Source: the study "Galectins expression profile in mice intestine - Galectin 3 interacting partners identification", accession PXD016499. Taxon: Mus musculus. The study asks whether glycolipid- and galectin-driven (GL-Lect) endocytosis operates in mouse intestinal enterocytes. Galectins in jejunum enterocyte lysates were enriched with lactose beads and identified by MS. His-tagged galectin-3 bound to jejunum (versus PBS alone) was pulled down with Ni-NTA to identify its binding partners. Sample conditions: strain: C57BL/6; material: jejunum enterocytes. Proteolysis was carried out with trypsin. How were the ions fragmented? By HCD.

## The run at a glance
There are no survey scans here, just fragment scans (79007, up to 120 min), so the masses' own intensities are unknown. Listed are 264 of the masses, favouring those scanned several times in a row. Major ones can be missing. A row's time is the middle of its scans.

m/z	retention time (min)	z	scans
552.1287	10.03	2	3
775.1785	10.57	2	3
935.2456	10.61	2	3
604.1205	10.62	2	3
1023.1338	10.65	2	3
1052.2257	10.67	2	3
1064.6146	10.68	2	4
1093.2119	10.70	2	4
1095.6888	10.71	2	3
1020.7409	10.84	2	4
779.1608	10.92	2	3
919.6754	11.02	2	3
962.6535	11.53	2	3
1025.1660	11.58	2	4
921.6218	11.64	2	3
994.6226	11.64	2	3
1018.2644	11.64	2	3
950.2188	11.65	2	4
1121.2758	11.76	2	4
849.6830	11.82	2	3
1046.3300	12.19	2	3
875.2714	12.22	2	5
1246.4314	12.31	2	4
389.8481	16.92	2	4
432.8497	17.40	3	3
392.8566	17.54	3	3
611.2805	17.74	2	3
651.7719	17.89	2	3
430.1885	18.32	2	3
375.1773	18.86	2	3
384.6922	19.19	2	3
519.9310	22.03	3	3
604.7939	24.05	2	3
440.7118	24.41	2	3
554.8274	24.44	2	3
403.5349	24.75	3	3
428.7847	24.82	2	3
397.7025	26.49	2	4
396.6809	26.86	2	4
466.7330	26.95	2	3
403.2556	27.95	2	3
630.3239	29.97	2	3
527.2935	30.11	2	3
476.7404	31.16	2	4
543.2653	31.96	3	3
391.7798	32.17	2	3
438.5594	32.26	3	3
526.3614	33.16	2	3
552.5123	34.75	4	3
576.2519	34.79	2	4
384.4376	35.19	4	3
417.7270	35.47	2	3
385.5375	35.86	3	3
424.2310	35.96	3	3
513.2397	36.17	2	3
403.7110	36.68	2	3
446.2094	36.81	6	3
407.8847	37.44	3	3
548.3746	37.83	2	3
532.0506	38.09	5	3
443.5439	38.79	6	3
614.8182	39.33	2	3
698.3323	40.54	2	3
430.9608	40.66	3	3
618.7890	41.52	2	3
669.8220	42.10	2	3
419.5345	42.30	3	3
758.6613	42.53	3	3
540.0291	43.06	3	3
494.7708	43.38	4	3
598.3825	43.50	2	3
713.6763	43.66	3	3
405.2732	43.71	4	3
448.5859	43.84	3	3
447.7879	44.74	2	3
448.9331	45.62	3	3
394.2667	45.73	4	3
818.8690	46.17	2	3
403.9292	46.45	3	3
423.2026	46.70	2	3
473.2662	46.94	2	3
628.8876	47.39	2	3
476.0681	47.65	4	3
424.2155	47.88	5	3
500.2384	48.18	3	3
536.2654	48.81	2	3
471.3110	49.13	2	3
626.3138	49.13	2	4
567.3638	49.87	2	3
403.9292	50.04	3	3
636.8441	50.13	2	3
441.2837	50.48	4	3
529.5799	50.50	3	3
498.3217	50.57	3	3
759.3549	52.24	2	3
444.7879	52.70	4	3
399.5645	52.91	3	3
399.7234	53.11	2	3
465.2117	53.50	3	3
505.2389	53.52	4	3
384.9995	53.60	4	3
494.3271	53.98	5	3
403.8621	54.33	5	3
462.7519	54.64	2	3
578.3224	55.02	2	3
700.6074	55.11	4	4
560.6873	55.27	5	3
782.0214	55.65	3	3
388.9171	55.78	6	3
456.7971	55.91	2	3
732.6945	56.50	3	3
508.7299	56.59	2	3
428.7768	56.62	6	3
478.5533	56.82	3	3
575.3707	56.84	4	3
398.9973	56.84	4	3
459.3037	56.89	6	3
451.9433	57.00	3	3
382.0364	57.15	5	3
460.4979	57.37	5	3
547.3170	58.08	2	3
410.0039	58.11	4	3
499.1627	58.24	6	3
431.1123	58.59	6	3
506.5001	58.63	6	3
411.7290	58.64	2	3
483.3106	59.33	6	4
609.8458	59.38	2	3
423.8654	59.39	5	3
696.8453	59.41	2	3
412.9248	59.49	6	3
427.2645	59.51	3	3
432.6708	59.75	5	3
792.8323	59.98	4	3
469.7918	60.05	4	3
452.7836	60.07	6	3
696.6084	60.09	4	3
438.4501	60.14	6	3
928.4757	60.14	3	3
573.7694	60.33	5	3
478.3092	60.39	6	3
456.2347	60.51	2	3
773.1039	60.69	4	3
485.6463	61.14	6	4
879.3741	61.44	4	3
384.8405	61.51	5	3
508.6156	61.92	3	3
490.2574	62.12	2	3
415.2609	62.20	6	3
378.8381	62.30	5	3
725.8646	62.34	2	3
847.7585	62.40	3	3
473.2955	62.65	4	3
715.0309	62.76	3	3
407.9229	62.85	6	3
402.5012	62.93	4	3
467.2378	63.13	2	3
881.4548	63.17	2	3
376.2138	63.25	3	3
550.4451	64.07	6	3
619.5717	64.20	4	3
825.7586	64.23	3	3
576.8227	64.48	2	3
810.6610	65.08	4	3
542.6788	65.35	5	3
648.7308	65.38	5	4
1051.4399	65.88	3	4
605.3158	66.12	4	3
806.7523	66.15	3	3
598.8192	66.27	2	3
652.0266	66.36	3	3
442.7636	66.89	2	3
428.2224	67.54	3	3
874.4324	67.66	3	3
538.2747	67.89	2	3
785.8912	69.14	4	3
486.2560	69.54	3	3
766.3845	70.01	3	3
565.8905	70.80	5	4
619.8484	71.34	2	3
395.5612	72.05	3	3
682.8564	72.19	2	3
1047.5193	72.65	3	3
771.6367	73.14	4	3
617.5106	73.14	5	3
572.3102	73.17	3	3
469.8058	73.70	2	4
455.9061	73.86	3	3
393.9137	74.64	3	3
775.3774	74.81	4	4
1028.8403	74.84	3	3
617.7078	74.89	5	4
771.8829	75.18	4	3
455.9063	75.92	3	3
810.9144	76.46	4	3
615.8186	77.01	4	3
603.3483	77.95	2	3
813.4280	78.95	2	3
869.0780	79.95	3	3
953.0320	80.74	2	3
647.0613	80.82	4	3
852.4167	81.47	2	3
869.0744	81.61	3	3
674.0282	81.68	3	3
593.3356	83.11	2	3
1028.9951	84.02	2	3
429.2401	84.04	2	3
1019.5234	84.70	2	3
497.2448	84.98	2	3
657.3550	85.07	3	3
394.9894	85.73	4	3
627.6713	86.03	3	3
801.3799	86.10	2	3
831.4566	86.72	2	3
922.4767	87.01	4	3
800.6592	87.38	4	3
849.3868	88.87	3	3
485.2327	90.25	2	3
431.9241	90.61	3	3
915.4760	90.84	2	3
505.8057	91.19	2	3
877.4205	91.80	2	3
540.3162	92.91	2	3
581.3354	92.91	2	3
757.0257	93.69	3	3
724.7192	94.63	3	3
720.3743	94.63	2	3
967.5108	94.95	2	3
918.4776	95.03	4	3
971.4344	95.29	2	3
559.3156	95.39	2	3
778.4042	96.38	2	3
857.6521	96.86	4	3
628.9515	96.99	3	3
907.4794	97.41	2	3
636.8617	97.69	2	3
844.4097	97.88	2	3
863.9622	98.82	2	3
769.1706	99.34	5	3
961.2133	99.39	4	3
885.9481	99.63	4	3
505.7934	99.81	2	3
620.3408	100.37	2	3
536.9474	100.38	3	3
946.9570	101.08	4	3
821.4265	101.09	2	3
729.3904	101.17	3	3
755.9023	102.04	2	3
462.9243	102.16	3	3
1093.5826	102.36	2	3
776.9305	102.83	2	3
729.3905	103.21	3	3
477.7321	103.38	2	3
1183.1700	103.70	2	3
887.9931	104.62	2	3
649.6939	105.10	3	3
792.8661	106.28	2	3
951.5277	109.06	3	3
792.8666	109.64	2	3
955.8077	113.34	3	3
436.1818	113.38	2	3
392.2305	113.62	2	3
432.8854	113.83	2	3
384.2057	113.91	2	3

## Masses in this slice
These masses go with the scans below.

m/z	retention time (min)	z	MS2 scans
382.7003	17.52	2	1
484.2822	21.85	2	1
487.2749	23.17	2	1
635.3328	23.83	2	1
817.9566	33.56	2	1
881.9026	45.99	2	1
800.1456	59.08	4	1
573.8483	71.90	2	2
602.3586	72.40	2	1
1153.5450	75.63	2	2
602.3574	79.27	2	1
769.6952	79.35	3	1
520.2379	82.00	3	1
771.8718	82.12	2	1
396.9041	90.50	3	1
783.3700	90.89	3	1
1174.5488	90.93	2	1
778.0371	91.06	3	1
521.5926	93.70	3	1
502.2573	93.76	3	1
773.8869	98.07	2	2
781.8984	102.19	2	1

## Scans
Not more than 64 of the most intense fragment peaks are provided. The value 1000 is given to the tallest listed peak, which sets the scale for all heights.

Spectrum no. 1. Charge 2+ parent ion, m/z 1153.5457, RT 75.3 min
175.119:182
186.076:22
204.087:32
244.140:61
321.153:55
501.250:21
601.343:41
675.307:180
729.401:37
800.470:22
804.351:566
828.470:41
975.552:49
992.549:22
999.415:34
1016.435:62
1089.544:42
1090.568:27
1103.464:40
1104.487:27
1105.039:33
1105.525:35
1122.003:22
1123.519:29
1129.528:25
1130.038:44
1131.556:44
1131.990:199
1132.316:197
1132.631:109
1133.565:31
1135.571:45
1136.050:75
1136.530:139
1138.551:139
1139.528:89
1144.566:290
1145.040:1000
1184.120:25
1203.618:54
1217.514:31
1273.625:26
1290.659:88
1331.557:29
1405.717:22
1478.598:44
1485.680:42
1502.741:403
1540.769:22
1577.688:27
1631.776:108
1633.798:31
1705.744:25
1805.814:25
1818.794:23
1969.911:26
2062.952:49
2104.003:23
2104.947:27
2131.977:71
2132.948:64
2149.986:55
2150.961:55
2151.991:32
Assignments:
y1 +R 175.119
y3 +YY 501.250
y5 +SS 675.307
y6 +E 804.351
y8 +PD 1016.435
y9 +S 1103.464
y10 +N 1217.514
y11 +N 1331.557
y12 +F 1478.598
y13 +V 1577.688
y14 +Q 1705.744
y17 +PFL 2062.952
y18 +S 2149.986
b2 +RS 244.140
b5 +PFL 601.343
b6 +Q 729.401
b7 +V 828.470
b8 +F 975.552
b10 +NN 1203.618
b11 +S 1290.659
b13 +PD 1502.741
b14 +E 1631.776
b16 +SS 1805.814
b18 +YY 2131.977
y2-NH3 321.153
y8-NH3 999.415
y18-NH3 2132.948
b11-NH3 1273.625
precursor-NH3++ 1145.040
Leading candidate: RSPFLQVFNNSPDESSYYR (firm)

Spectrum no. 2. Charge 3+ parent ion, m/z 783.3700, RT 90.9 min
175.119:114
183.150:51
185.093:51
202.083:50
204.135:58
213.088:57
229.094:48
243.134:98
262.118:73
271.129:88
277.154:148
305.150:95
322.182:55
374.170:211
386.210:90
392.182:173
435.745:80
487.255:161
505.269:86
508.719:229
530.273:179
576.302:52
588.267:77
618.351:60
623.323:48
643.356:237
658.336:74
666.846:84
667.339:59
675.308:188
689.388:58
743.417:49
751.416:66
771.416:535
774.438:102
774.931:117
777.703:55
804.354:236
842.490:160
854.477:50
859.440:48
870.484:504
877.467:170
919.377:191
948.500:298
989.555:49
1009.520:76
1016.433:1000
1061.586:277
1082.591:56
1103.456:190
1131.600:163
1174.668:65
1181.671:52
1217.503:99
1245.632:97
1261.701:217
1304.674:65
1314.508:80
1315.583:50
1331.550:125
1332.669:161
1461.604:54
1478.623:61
Against scan 1, this peptide measures about 42.01 Da heavier. The peaks in common include that scan's y1, y5, y6, y8, y9, y10, y11 and y12. Shifted by that mass: scan 1's b5 to 643.356, b6 to 771.416, b7 to 870.484, b10 to 1245.632, b11 to 1332.669.
Assignments:
y1 +R 175.119
y5 675.308
y6 +E 804.354
y7 +D 919.377
y8 +P 1016.433
y8++ 508.719
y9 +S 1103.456
y10 +N 1217.503
y11 +N 1331.550
y12 +F 1478.623
b4 530.273
b5 +L 643.356
b5++ 322.182
b6 +Q 771.416
b6++ 386.210
b7 +V 870.484
b7++ 435.745
b9 +FN 1131.600
b10 +N 1245.632
b10++ 623.323
b11 +S 1332.669
b11++ 666.846
y11-NH3 1314.508
y12-NH3 1461.604
a6 743.417
a7 842.490
a11 1304.674
precursor-NH3+++ 777.703
internal SP 185.093
internal NS 202.083
internal PD 213.088
internal NN 229.094
internal FN 262.118
Leading candidate: (+42.01)-RSPFLQVFNNSPDESSYYR (fair)

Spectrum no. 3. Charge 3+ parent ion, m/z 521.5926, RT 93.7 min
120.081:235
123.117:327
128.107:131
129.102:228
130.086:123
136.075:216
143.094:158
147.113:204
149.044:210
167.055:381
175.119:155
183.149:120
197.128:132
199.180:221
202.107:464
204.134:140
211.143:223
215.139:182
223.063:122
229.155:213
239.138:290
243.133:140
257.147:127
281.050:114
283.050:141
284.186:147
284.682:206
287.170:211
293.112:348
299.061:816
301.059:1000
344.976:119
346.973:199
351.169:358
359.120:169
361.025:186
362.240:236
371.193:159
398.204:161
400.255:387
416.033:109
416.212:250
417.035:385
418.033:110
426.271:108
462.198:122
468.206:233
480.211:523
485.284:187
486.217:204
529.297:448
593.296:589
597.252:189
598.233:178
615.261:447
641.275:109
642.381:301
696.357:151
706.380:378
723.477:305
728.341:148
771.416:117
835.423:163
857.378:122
Assignments:
y1 +K 147.113
y3 +GM(+15.99) 351.169
y4 +E 480.211
y5 +I 593.296
y6 +I 706.380
y7 +E 835.423
b2 +(+42.01)-TL 257.147
b3 +N 371.193
b4 +D 486.217
b5 +E 615.261
b6 +L 728.341
b7 +E 857.378
y1-H2O 129.102
y1-NH3 130.086
y3-CH4SO 287.170
y4-CH4SO 416.212
y4-H2O 462.198
y5-CH4SO 529.297
y6-CH4SO 642.381
b2-H2O 239.138
b4-H2O 468.206
b5-H2O 597.252
b5-NH3 598.233
a2 229.155
internal NDE 359.120
Leading candidate: (+42.01)-TLNDELEIIEGM(+15.99)K (good)

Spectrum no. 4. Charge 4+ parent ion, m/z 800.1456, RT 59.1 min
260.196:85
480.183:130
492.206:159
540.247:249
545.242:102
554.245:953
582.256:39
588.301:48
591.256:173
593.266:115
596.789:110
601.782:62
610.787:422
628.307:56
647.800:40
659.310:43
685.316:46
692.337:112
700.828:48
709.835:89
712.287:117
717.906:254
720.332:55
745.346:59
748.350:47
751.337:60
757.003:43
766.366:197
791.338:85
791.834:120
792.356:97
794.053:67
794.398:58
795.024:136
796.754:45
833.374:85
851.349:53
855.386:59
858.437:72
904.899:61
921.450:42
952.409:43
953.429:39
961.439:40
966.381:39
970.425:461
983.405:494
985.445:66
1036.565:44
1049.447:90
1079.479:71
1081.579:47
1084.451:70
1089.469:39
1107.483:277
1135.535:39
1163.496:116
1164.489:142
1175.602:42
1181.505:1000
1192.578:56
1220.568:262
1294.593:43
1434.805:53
Assignments:
y2 +IK 260.196
y13 1434.805
y13++ 717.906
Leading candidate: EGSEFTC(+57.02)PDKNPSNSIPTTVHSLRPADIK (tentative)

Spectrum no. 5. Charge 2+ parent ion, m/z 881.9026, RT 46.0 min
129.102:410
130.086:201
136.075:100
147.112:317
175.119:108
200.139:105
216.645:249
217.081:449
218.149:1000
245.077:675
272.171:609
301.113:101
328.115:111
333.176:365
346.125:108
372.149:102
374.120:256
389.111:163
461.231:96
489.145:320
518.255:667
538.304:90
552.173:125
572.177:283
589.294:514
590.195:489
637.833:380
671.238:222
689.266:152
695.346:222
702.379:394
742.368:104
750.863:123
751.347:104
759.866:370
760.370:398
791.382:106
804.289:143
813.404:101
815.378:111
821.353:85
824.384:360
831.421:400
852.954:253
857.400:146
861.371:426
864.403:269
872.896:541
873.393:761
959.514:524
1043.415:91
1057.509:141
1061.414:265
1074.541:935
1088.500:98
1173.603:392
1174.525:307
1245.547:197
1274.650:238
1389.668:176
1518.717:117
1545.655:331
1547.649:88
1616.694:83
Assignments:
y1 +K 147.112
y2 +A 218.149
y3 +D 333.176
y4 +Q 461.231
y5 +G 518.255
y6 +A 589.294
y7 +L 702.379
y8 +E 831.421
y9 +K 959.514
y10 +D 1074.541
y11 +V 1173.603
y12 +T 1274.650
y12++ 637.833
y13++ +D 695.346
y14 +E 1518.717
y14++ 759.866
y15++ +E 824.384
b2 +DE 245.077
b3 +E 374.120
b4 +D 489.145
b5 +T 590.195
b6 +V 689.266
b7 +D 804.289
b9 +KE 1061.414
b11 +LA 1245.547
b14 +GQD 1545.655
b15 +A 1616.694
y1-H2O 129.102
y1-NH3 130.086
y2-H2O 200.139
y8-H2O 813.404
y10-NH3 1057.509
y14-H2O++ 750.863
y14-NH3++ 751.347
y15-H2O++ 815.378
b5-H2O 572.177
b9-H2O 1043.415
a2 217.081
a3 346.125
precursor-H2O++ 872.896
precursor-NH3++ 873.393
internal GQD 301.113
internal AGQD 372.149
y14++ iso1 760.370
Leading candidate: DEEDTVDKELAGQDAK (firm)

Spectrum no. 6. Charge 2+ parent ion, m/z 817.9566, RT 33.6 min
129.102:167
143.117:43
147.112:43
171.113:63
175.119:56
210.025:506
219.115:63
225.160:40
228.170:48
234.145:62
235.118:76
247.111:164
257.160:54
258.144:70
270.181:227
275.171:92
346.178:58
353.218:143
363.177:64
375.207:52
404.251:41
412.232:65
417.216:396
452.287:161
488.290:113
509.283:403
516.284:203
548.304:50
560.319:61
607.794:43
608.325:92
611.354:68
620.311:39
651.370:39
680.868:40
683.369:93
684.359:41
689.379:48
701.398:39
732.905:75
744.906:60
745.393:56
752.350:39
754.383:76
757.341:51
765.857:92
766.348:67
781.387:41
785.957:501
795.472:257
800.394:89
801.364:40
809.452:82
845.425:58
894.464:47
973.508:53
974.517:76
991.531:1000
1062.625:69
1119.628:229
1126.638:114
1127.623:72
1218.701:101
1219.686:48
Assignments:
y1 +K 147.112
y2 +Q 275.171
y3 +H 412.232
y4 +P 509.283
y9 991.531
y10 +K 1119.628
y10++ 560.319
y11 +V 1218.701
y12++ +M(+15.99) 683.369
y13++ +V 732.905
b2 +GL 171.113
b3 +V 270.181
b4 +M(+15.99) 417.216
b5 +V 516.284
b11 1126.638
b13++ +PH 680.868
b14++ +Q 744.906
y1-H2O 129.102
y2-H2O 257.160
y2-NH3 258.144
y5-NH3 620.311
y9-NH3 974.517
y12-CH4SO++ 651.370
b4-CH4SO 353.218
b5-CH4SO 452.287
b11-CH4SO 1062.625
a2 143.117
a5 488.290
precursor-CH4SO++ 785.957
precursor-NH3++ 809.452
internal VM(+15.99)-CO 219.115
internal VK 228.170
internal PH 235.118
internal VM(+15.99) 247.111
internal VM(+15.99)V 346.178
internal QPH 363.177
internal M(+15.99)VK 375.207
Leading candidate: GLVM(+15.99)VKPGSIQPHQK (firm)

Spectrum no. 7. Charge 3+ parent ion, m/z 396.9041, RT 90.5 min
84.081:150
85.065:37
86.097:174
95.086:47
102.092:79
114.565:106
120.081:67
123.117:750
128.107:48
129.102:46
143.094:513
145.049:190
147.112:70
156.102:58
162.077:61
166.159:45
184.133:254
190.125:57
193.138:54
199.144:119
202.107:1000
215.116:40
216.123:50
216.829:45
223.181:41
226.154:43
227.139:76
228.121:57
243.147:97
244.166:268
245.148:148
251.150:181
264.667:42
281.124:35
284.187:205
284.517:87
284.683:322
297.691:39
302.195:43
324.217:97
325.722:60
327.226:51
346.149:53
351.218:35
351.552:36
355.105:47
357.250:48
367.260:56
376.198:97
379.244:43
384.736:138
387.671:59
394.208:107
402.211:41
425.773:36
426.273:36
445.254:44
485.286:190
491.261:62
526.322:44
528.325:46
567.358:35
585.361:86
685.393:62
Assignments:
y1 +K 147.112
y2 +P 244.166
y3 +L 357.250
y5 +DL 585.361
b2 +(+42.01)-TH 281.124
b3 +L 394.208
b4 +P 491.261
y1-H2O 129.102
y2-H2O 226.154
y2-NH3 227.139
b3-H2O 376.198
immonium K-NH3 84.081
immonium L/I 86.097
Leading candidate: (+42.01)-THLPIDLLPK (speculative)

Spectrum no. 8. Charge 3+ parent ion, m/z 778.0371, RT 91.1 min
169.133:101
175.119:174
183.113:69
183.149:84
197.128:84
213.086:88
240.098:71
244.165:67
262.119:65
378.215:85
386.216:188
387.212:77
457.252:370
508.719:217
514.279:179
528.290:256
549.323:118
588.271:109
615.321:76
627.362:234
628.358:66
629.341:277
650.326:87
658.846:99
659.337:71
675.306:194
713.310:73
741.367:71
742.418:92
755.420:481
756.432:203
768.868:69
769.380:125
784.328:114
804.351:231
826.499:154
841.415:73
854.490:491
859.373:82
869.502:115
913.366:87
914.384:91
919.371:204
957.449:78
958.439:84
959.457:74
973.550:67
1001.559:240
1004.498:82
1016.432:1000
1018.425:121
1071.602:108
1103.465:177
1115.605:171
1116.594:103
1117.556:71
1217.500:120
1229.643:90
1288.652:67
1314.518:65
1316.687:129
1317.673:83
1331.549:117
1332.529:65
Against scan 1, the neutral mass is about 26.01 Da heavier. The peaks in common include that scan's y1, y5, y6, y8, y9, y10 and y11. Shifted by that mass: that scan's b5 to 627.362, b6 to 755.420, b7 to 854.490, b8 to 1001.559, b10 to 1229.643.
Assignments:
y1 +R 175.119
y4 +SYY 588.271
y5 +S 675.306
y6 +E 804.351
y7 +D 919.371
y8 +P 1016.432
y8++ 508.719
y9 +S 1103.465
y10 +N 1217.500
y11 +N 1331.549
b4 514.279
b5 +L 627.362
b6 +Q 755.420
b6++ 378.215
b7 +V 854.490
b8 +F 1001.559
b9 +N 1115.605
b10 +N 1229.643
b10++ 615.321
b11 +S 1316.687
b11++ 658.846
y11-NH3 1314.518
b11-NH3++ 650.326
a7 826.499
internal PD 213.086
internal FN 262.119
Leading candidate: (+26.02)-RSPFLQVFNNSPDESSYYR (fair)

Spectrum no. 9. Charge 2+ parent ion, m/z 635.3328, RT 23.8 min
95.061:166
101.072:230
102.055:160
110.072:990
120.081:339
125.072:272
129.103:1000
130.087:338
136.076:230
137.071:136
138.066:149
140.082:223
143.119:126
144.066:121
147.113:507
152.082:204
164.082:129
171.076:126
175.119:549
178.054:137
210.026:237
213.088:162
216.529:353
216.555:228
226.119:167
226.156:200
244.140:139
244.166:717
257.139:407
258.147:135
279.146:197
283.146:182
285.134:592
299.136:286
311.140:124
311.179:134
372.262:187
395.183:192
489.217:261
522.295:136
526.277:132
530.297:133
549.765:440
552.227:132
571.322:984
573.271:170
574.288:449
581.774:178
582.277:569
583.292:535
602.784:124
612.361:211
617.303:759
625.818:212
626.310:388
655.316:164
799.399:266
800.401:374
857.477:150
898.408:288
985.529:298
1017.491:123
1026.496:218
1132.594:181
Assignments:
y1 +K 147.113
y2 +P 244.166
y3 +K 372.262
y7 857.477
y8 +Q 985.529
y9 +F 1132.594
b2 +HF 285.134
b4 +QL 526.277
b5 +E 655.316
b7 +QD 898.408
b8 +K 1026.496
y1-H2O 129.103
y1-NH3 130.087
y2-H2O 226.156
b3-H2O 395.183
a2 257.139
immonium Q 101.072
immonium E 102.055
immonium H 110.072
immonium F 120.081
Leading candidate: HFQLEQDKPK (firm)

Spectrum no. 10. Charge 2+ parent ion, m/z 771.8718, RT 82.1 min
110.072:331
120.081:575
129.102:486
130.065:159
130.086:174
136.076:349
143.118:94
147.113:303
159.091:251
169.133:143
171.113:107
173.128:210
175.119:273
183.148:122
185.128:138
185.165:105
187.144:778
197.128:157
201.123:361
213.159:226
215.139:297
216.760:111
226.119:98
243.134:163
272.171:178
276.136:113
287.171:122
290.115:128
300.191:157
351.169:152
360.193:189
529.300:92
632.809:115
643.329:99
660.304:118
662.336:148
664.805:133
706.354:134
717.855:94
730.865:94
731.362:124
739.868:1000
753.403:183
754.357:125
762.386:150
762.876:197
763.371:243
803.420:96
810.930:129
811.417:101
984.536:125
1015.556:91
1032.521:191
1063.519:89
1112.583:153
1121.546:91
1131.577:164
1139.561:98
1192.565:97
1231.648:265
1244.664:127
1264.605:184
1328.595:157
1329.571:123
Assignments: no assignments
Leading candidate: unassigned

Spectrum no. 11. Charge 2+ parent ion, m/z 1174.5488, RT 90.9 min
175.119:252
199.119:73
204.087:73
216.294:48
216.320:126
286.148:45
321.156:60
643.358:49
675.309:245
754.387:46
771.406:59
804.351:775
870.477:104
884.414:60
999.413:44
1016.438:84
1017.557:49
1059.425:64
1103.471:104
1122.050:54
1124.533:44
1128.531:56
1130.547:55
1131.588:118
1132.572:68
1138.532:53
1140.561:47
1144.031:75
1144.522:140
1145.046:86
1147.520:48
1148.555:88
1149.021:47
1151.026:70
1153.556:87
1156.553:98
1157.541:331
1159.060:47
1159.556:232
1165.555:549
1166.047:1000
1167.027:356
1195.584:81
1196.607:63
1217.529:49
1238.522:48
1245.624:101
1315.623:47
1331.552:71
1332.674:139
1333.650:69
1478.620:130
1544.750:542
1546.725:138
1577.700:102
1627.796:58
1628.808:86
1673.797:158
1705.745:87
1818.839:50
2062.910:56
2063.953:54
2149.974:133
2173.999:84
Relative to scan 1, this peptide measures about 42.01 Da heavier. Recurring here: scan 1's y9, y10, y11, y12, y13, y14, y17 and y18. Moved by the same mass: scan 1's b2 to 286.148, b5 to 643.358, b6 to 771.406, b7 to 870.477, b8 to 1017.557.
Assignments:
y1 +R 175.119
y5 675.309
y6 +E 804.351
y8 +PD 1016.438
y9 +S 1103.471
y10 +N 1217.529
y11 +N 1331.552
y12 +F 1478.620
y13 +V 1577.700
y14 +Q 1705.745
y15 +L 1818.839
y17 +PF 2062.910
y18 +S 2149.974
b1 +(+42.01)-R 199.119
b2 +S 286.148
b5 +PFL 643.358
b6 +Q 771.406
b7 +V 870.477
b8 +F 1017.557
b9 +N 1131.588
b10 +N 1245.624
b11 +S 1332.674
b13 +PD 1544.750
b14 +E 1673.797
b18 2173.999
y2-NH3 321.156
y8-NH3 999.413
b6-NH3 754.387
b11-NH3 1315.623
precursor-H2O++ 1165.555
precursor-NH3++ 1166.047
Leading candidate: (+42.01)-RSPFLQVFNNSPDESSYYR (good)

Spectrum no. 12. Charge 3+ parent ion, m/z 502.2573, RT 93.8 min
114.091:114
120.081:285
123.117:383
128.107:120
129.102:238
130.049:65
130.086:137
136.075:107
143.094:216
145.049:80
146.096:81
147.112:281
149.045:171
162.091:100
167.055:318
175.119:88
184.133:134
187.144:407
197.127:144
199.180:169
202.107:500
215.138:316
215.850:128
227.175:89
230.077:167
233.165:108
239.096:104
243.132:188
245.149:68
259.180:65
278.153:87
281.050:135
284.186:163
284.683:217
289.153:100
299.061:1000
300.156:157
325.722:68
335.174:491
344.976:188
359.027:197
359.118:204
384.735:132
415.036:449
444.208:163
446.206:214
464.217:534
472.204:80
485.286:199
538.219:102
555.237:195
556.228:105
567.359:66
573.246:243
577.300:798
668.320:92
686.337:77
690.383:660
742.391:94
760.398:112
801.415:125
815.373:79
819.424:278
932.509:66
Assignments:
y1 +K 147.112
y2 +M 278.153
y3 +G 335.174
y4 +E 464.217
y5 +I 577.300
y5++ 289.153
y6 +I 690.383
y7 +E 819.424
y8 +L 932.509
b2 +TL 215.138
b4 +ND 444.208
b5 +E 573.246
b6 +L 686.337
b7 +E 815.373
y1-H2O 129.102
y1-NH3 130.086
y4-H2O 446.206
y7-H2O 801.415
b2-H2O 197.127
b5-H2O 555.237
b5-NH3 556.228
b6-H2O 668.320
a2 187.144
internal II-CO 199.180
internal II 227.175
internal ND 230.077
internal EL 243.132
internal IEG 300.156
internal NDE 359.118
internal LNDE 472.204
Leading candidate: TLNDELEIIEGMK (firm)

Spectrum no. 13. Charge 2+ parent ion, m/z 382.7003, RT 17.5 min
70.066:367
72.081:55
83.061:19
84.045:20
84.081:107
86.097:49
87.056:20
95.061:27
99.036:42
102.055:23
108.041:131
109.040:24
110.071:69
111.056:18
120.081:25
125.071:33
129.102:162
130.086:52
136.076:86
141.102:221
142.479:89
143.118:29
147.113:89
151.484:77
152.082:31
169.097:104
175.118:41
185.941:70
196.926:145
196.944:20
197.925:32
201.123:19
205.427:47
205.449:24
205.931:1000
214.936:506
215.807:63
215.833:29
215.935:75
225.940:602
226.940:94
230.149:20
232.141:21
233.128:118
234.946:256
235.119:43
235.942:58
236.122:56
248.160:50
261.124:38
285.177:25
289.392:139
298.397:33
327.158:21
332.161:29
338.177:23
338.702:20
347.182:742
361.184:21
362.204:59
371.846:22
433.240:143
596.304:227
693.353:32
Assignments:
y1 +K 147.113
y2 +T 248.160
y3 +N 362.204
y4 +A 433.240
y5 +Y 596.304
y6 +P 693.353
y6++ 347.182
b2 +AP 169.097
b3 +Y 332.161
y1-H2O 129.102
y1-NH3 130.086
y2-H2O 230.149
y6-H2O++ 338.177
a2 141.102
immonium P 70.066
immonium K-NH3 84.081
immonium N 87.056
immonium Y 136.076
Leading candidate: APYANTK (firm)

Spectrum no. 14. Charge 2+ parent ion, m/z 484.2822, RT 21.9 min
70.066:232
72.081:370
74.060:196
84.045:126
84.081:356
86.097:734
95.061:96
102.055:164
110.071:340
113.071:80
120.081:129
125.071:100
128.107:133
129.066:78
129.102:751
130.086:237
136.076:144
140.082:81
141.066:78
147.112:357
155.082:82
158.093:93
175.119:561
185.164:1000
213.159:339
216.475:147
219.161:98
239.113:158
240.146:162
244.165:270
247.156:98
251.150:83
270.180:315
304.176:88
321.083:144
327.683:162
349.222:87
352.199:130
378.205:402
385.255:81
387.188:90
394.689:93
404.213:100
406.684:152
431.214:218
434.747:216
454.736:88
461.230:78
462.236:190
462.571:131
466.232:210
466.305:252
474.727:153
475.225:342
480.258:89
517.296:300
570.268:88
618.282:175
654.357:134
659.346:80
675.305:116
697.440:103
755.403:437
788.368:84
Assignments:
y1 +K 147.112
y3 +QE 404.213
y4 +L 517.296
y5 +H 654.357
y5++ 327.683
y6 +T 755.403
y6++ 378.205
y7++ +I 434.747
b2 +VI 213.159
y1-H2O 129.102
y1-NH3 130.086
y3-NH3 387.188
a2 185.164
internal ITH 352.199
internal THLQ 480.258
immonium V 72.081
immonium T 74.060
immonium E-H2O 84.045
immonium K-NH3 84.081
immonium L/I 86.097
immonium E 102.055
immonium H 110.071
Leading candidate: VITHLQEK (firm)

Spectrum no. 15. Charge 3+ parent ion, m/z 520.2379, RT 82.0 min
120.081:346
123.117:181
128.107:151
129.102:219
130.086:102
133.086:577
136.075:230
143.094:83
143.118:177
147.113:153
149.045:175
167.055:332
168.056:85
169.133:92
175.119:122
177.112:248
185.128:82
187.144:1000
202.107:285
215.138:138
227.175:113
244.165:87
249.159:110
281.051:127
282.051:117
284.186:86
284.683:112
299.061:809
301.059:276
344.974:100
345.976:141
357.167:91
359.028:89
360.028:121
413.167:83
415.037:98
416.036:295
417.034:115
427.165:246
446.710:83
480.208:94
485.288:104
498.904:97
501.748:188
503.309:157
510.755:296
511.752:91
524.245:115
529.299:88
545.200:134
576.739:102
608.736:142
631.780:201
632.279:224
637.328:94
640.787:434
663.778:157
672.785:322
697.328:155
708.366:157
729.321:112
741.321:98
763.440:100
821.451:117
Assignments:
y1 +K 147.113
y4 +EGM(+15.99) 480.208
y11++ 672.785
y12++ +L 729.321
b2 +TL 215.138
y1-H2O 129.102
y1-NH3 130.086
y5-CH4SO 529.299
y11-CH4SO++ 640.787
y11-H2O++ 663.778
y12-CH4SO++ 697.328
a2 187.144
precursor-CH4SO+++ 498.904
Leading candidate: TLNDELEIIEGM(+15.99)K with a calcium ion in place of two protons (+37.947 Da); the site is not settled (tentative)

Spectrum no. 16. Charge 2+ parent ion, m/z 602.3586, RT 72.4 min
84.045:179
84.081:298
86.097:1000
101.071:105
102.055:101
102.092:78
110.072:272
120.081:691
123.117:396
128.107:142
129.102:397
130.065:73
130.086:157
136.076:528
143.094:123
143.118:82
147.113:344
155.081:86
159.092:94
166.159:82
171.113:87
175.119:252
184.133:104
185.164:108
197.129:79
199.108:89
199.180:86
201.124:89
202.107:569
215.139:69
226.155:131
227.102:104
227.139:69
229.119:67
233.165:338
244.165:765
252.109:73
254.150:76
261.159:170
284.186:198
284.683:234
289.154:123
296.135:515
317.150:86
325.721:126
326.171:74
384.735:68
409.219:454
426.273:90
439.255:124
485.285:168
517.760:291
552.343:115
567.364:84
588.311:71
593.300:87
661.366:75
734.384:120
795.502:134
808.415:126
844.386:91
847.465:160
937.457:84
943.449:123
Assignments:
y1 +K 147.113
y2 +P 244.165
y7 795.502
b2 +TH(+57.02) 296.135
b3 +L 409.219
b6 +PID 734.384
b7 +L 847.465
y1-H2O 129.102
y1-NH3 130.086
y2-H2O 226.155
y2-NH3 227.139
internal PID 326.171
internal LPID 439.255
internal PIDLL 552.343
immonium K-NH3 84.081
immonium L/I 86.097
immonium H 110.072
Leading candidate: TH(+57.02)LPIDLLPK (tentative); or (+57.02)-THLPIDLLPK (speculative)
These differ only in where the modification sits.

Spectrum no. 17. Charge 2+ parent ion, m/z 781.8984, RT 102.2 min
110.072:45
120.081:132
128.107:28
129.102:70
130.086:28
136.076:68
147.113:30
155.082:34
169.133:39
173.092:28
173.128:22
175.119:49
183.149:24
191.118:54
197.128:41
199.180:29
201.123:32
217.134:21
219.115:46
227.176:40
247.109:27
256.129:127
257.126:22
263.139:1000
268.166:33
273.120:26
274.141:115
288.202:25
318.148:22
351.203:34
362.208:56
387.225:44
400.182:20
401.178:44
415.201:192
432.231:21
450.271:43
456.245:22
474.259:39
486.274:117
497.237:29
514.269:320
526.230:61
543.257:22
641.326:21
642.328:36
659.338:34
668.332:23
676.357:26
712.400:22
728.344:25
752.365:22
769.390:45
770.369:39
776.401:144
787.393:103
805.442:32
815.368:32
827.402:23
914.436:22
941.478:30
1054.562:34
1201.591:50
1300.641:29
Assignments:
y2 +PF 263.139
y3 +V 362.208
y7 776.401
b3 +SSV 274.141
b4 +L 387.225
b5 +S 474.259
b7 +GQ 659.338
b8 +Q 787.393
b10 +PG 941.478
b11 +L 1054.562
b12 +M(+15.99) 1201.591
b13 +V 1300.641
y7-CH4SO 712.400
b3-H2O 256.129
b5-H2O 456.245
b7-H2O 641.326
b8-H2O 769.390
b8-NH3 770.369
internal PG 155.082
internal VP-CO 169.133
internal LS-CO 173.128
internal VP 197.128
internal LS 201.123
internal QQ 257.126
internal PGL 268.166
internal SGQ 273.120
internal GLM(+15.99) 318.148
internal SGQQ 401.178
internal PGLM(+15.99) 415.201
internal PGLM(+15.99)V 514.269
immonium F 120.081
Leading candidate: SSVLSGQQPGLM(+15.99)VPF (firm)

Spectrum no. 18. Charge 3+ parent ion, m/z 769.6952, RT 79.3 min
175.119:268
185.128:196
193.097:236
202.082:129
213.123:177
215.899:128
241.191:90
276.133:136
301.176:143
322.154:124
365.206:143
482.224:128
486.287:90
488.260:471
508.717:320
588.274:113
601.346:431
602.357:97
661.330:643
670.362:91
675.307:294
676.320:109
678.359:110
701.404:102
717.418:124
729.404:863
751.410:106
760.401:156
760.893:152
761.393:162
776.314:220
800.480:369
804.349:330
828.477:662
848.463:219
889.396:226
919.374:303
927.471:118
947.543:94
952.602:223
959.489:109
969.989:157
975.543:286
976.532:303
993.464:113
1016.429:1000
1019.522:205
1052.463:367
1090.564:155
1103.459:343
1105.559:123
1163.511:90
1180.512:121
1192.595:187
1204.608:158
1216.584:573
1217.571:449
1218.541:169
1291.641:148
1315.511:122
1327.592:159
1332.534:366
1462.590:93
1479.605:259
Relative to scan 1, the neutral mass is about 0.99 Da heavier. Recurring here: that scan's b6, b7, b8, y1, y5, y6, y8 and y9. Moved by the same mass: that scan's b10 to 1204.608, b11 to 1291.641, y11 to 1332.534, y12 to 1479.605.
Assignments:
y1 +R 175.119
y4 +SYY 588.274
y5 +S 675.307
y6 +E 804.349
y7 +D 919.374
y8 +P 1016.429
y8++ 508.717
y9 +S 1103.459
y11 +N(+0.98)N 1332.534
y12 +F 1479.605
b4 488.260
b5 +L 601.346
b5++ 301.176
b6 +Q 729.404
b6++ 365.206
b7 +V 828.477
b8 +F 975.543
b9 +N(+0.98) 1090.564
b10 +N 1204.608
b11 +S 1291.641
y11-NH3 1315.511
y12-NH3 1462.590
a6 701.404
a7 800.480
a8 947.543
internal NS 202.082
Leading candidate: RSPFLQVFN(+0.98)NSPDESSYYR (good); or RSPFLQVFNN(+0.98)SPDESSYYR (speculative)
These differ only in where the modification sits.

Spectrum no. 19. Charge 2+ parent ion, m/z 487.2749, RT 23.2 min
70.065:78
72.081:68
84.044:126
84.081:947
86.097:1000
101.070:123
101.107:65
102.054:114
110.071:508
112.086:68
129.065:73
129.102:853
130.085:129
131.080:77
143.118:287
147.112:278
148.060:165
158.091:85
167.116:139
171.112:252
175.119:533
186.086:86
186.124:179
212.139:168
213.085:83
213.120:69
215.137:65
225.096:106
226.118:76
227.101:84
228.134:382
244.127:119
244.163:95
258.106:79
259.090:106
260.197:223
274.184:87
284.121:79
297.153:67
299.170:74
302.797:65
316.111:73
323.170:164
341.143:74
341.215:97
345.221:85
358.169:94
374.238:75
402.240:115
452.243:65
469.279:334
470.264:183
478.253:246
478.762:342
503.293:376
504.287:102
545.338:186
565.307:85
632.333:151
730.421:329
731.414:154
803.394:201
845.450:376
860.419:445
Assignments:
y1 +R 175.119
y3 +GI 345.221
y5 +SL 545.338
y7 +GQ 730.421
y8 +D 845.450
b2 +KD 244.127
y1-NH3 158.091
b2-H2O 226.118
b2-NH3 227.101
b3-NH3 284.121
a1 101.107
precursor-NH3++ 478.762
immonium Q-NH3 84.044
immonium K-NH3 84.081
immonium L/I 86.097
immonium Q 101.070
immonium R-NH3 112.086
Leading candidate: KDGQSLGIR (firm)

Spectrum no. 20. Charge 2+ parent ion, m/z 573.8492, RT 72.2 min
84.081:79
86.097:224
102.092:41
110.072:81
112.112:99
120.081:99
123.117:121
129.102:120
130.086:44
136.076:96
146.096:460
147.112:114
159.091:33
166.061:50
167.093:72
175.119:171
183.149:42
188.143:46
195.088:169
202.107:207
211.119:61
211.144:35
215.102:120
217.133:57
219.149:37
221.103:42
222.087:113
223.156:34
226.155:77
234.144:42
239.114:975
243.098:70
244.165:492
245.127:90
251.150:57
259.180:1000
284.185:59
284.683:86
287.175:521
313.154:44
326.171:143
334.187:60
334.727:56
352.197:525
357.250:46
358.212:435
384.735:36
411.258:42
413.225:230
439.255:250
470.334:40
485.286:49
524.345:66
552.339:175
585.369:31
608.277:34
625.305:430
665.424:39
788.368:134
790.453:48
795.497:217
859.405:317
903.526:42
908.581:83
Assignments:
y1 +K 147.112
y2 +P 244.165
y3 +L 357.250
y4 +L 470.334
y7 +PID 795.497
y8 +L 908.581
b2 +TH 239.114
b3 +L 352.197
b8 903.526
y1-H2O 129.102
y1-NH3 130.086
y2-H2O 226.155
b2-H2O 221.103
b3-H2O 334.187
a2 211.119
internal PID 326.171
internal LPID 439.255
internal PIDLL 552.339
immonium K-NH3 84.081
immonium L/I 86.097
immonium H 110.072
Leading candidate: THLPIDLLPK (firm)

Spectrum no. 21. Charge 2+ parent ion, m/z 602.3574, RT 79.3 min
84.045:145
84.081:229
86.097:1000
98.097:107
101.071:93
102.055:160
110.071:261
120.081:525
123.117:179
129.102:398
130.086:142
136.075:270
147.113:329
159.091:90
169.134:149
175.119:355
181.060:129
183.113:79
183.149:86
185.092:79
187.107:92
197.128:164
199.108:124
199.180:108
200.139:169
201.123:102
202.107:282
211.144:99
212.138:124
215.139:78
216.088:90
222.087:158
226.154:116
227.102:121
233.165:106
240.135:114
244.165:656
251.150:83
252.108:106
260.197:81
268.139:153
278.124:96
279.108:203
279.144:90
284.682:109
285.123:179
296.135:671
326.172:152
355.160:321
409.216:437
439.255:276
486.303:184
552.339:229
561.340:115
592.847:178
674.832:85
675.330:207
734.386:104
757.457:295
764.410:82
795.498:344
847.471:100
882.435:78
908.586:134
Against scan 20, this peptide measures about 57.02 Da heavier. Shared peaks include scan 20's y1, y2, y7 and y8. Moved by the same mass: scan 20's b2 to 296.135, b3 to 409.216.
Assignments:
y1 +K 147.113
y2 +P 244.165
y7 795.498
y8 +L 908.586
b2 +TH(+57.02) 296.135
b3 +L 409.216
b6 +PID 734.386
b7 +L 847.471
y1-H2O 129.102
y1-NH3 130.086
y2-H2O 226.154
b2-H2O 278.124
a2 268.139
internal PID 326.172
internal LPID 439.255
internal PIDLL 552.339
immonium K-NH3 84.081
immonium L/I 86.097
immonium H 110.071
Leading candidate: TH(+57.02)LPIDLLPK (tentative); or (+57.02)-THLPIDLLPK (speculative)
These differ only in where the modification sits.

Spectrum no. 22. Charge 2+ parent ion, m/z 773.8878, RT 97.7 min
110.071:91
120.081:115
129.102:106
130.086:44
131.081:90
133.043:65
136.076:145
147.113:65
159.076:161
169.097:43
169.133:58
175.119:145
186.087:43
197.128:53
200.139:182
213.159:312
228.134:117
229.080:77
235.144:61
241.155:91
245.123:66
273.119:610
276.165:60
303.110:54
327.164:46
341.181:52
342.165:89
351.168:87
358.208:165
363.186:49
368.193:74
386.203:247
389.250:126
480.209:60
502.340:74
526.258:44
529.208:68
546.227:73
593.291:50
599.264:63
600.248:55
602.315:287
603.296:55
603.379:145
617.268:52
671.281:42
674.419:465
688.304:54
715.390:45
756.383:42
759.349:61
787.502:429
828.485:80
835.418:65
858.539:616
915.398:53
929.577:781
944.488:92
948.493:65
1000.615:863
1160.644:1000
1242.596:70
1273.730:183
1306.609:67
Assignments:
y1 +K 147.113
y3 +GM(+15.99) 351.168
y4 +E 480.209
y5 +I 593.291
y7 +EI 835.418
y8 +L 948.493
y11 +NDE 1306.609
b2 +(+26.02)-TL 241.155
b5 +NDE 599.264
y1-H2O 129.102
y1-NH3 130.086
a2 213.159
Leading candidate: (+26.02)-TLNDELEIIEGM(+15.99)K (tentative)

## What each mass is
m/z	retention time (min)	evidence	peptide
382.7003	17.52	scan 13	APYANTK
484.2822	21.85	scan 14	VITHLQEK
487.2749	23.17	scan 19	KDGQSLGIR
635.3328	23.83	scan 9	HFQLEQDKPK
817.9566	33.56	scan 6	GLVM(+15.99)VKPGSIQPHQK
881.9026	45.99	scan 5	DEEDTVDKELAGQDAK
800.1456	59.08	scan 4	EGSEFTC(+57.02)PDKNPSNSIPTTVHSLRPADIK (uncertain)
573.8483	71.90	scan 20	THLPIDLLPK
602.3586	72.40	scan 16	TH(+57.02)LPIDLLPK (uncertain)
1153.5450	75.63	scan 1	RSPFLQVFNNSPDESSYYR
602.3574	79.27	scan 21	TH(+57.02)LPIDLLPK (uncertain)
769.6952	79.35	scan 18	RSPFLQVFN(+0.98)NSPDESSYYR (site uncertain)
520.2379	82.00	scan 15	TLNDELEIIEGM(+15.99)K with a calcium ion in place of two protons (+37.947 Da); the site is not settled (only a guess)
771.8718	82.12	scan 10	unassigned
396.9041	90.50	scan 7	(+42.01)-THLPIDLLPK (only a guess)
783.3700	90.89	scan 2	(+42.01)-RSPFLQVFNNSPDESSYYR (uncertain)
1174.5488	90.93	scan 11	(+42.01)-RSPFLQVFNNSPDESSYYR
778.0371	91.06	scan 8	(+26.02)-RSPFLQVFNNSPDESSYYR (uncertain)
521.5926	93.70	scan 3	(+42.01)-TLNDELEIIEGM(+15.99)K
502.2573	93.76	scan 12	TLNDELEIIEGMK
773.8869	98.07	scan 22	(+26.02)-TLNDELEIIEGM(+15.99)K (only a guess)
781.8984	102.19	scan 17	SSVLSGQQPGLM(+15.99)VPF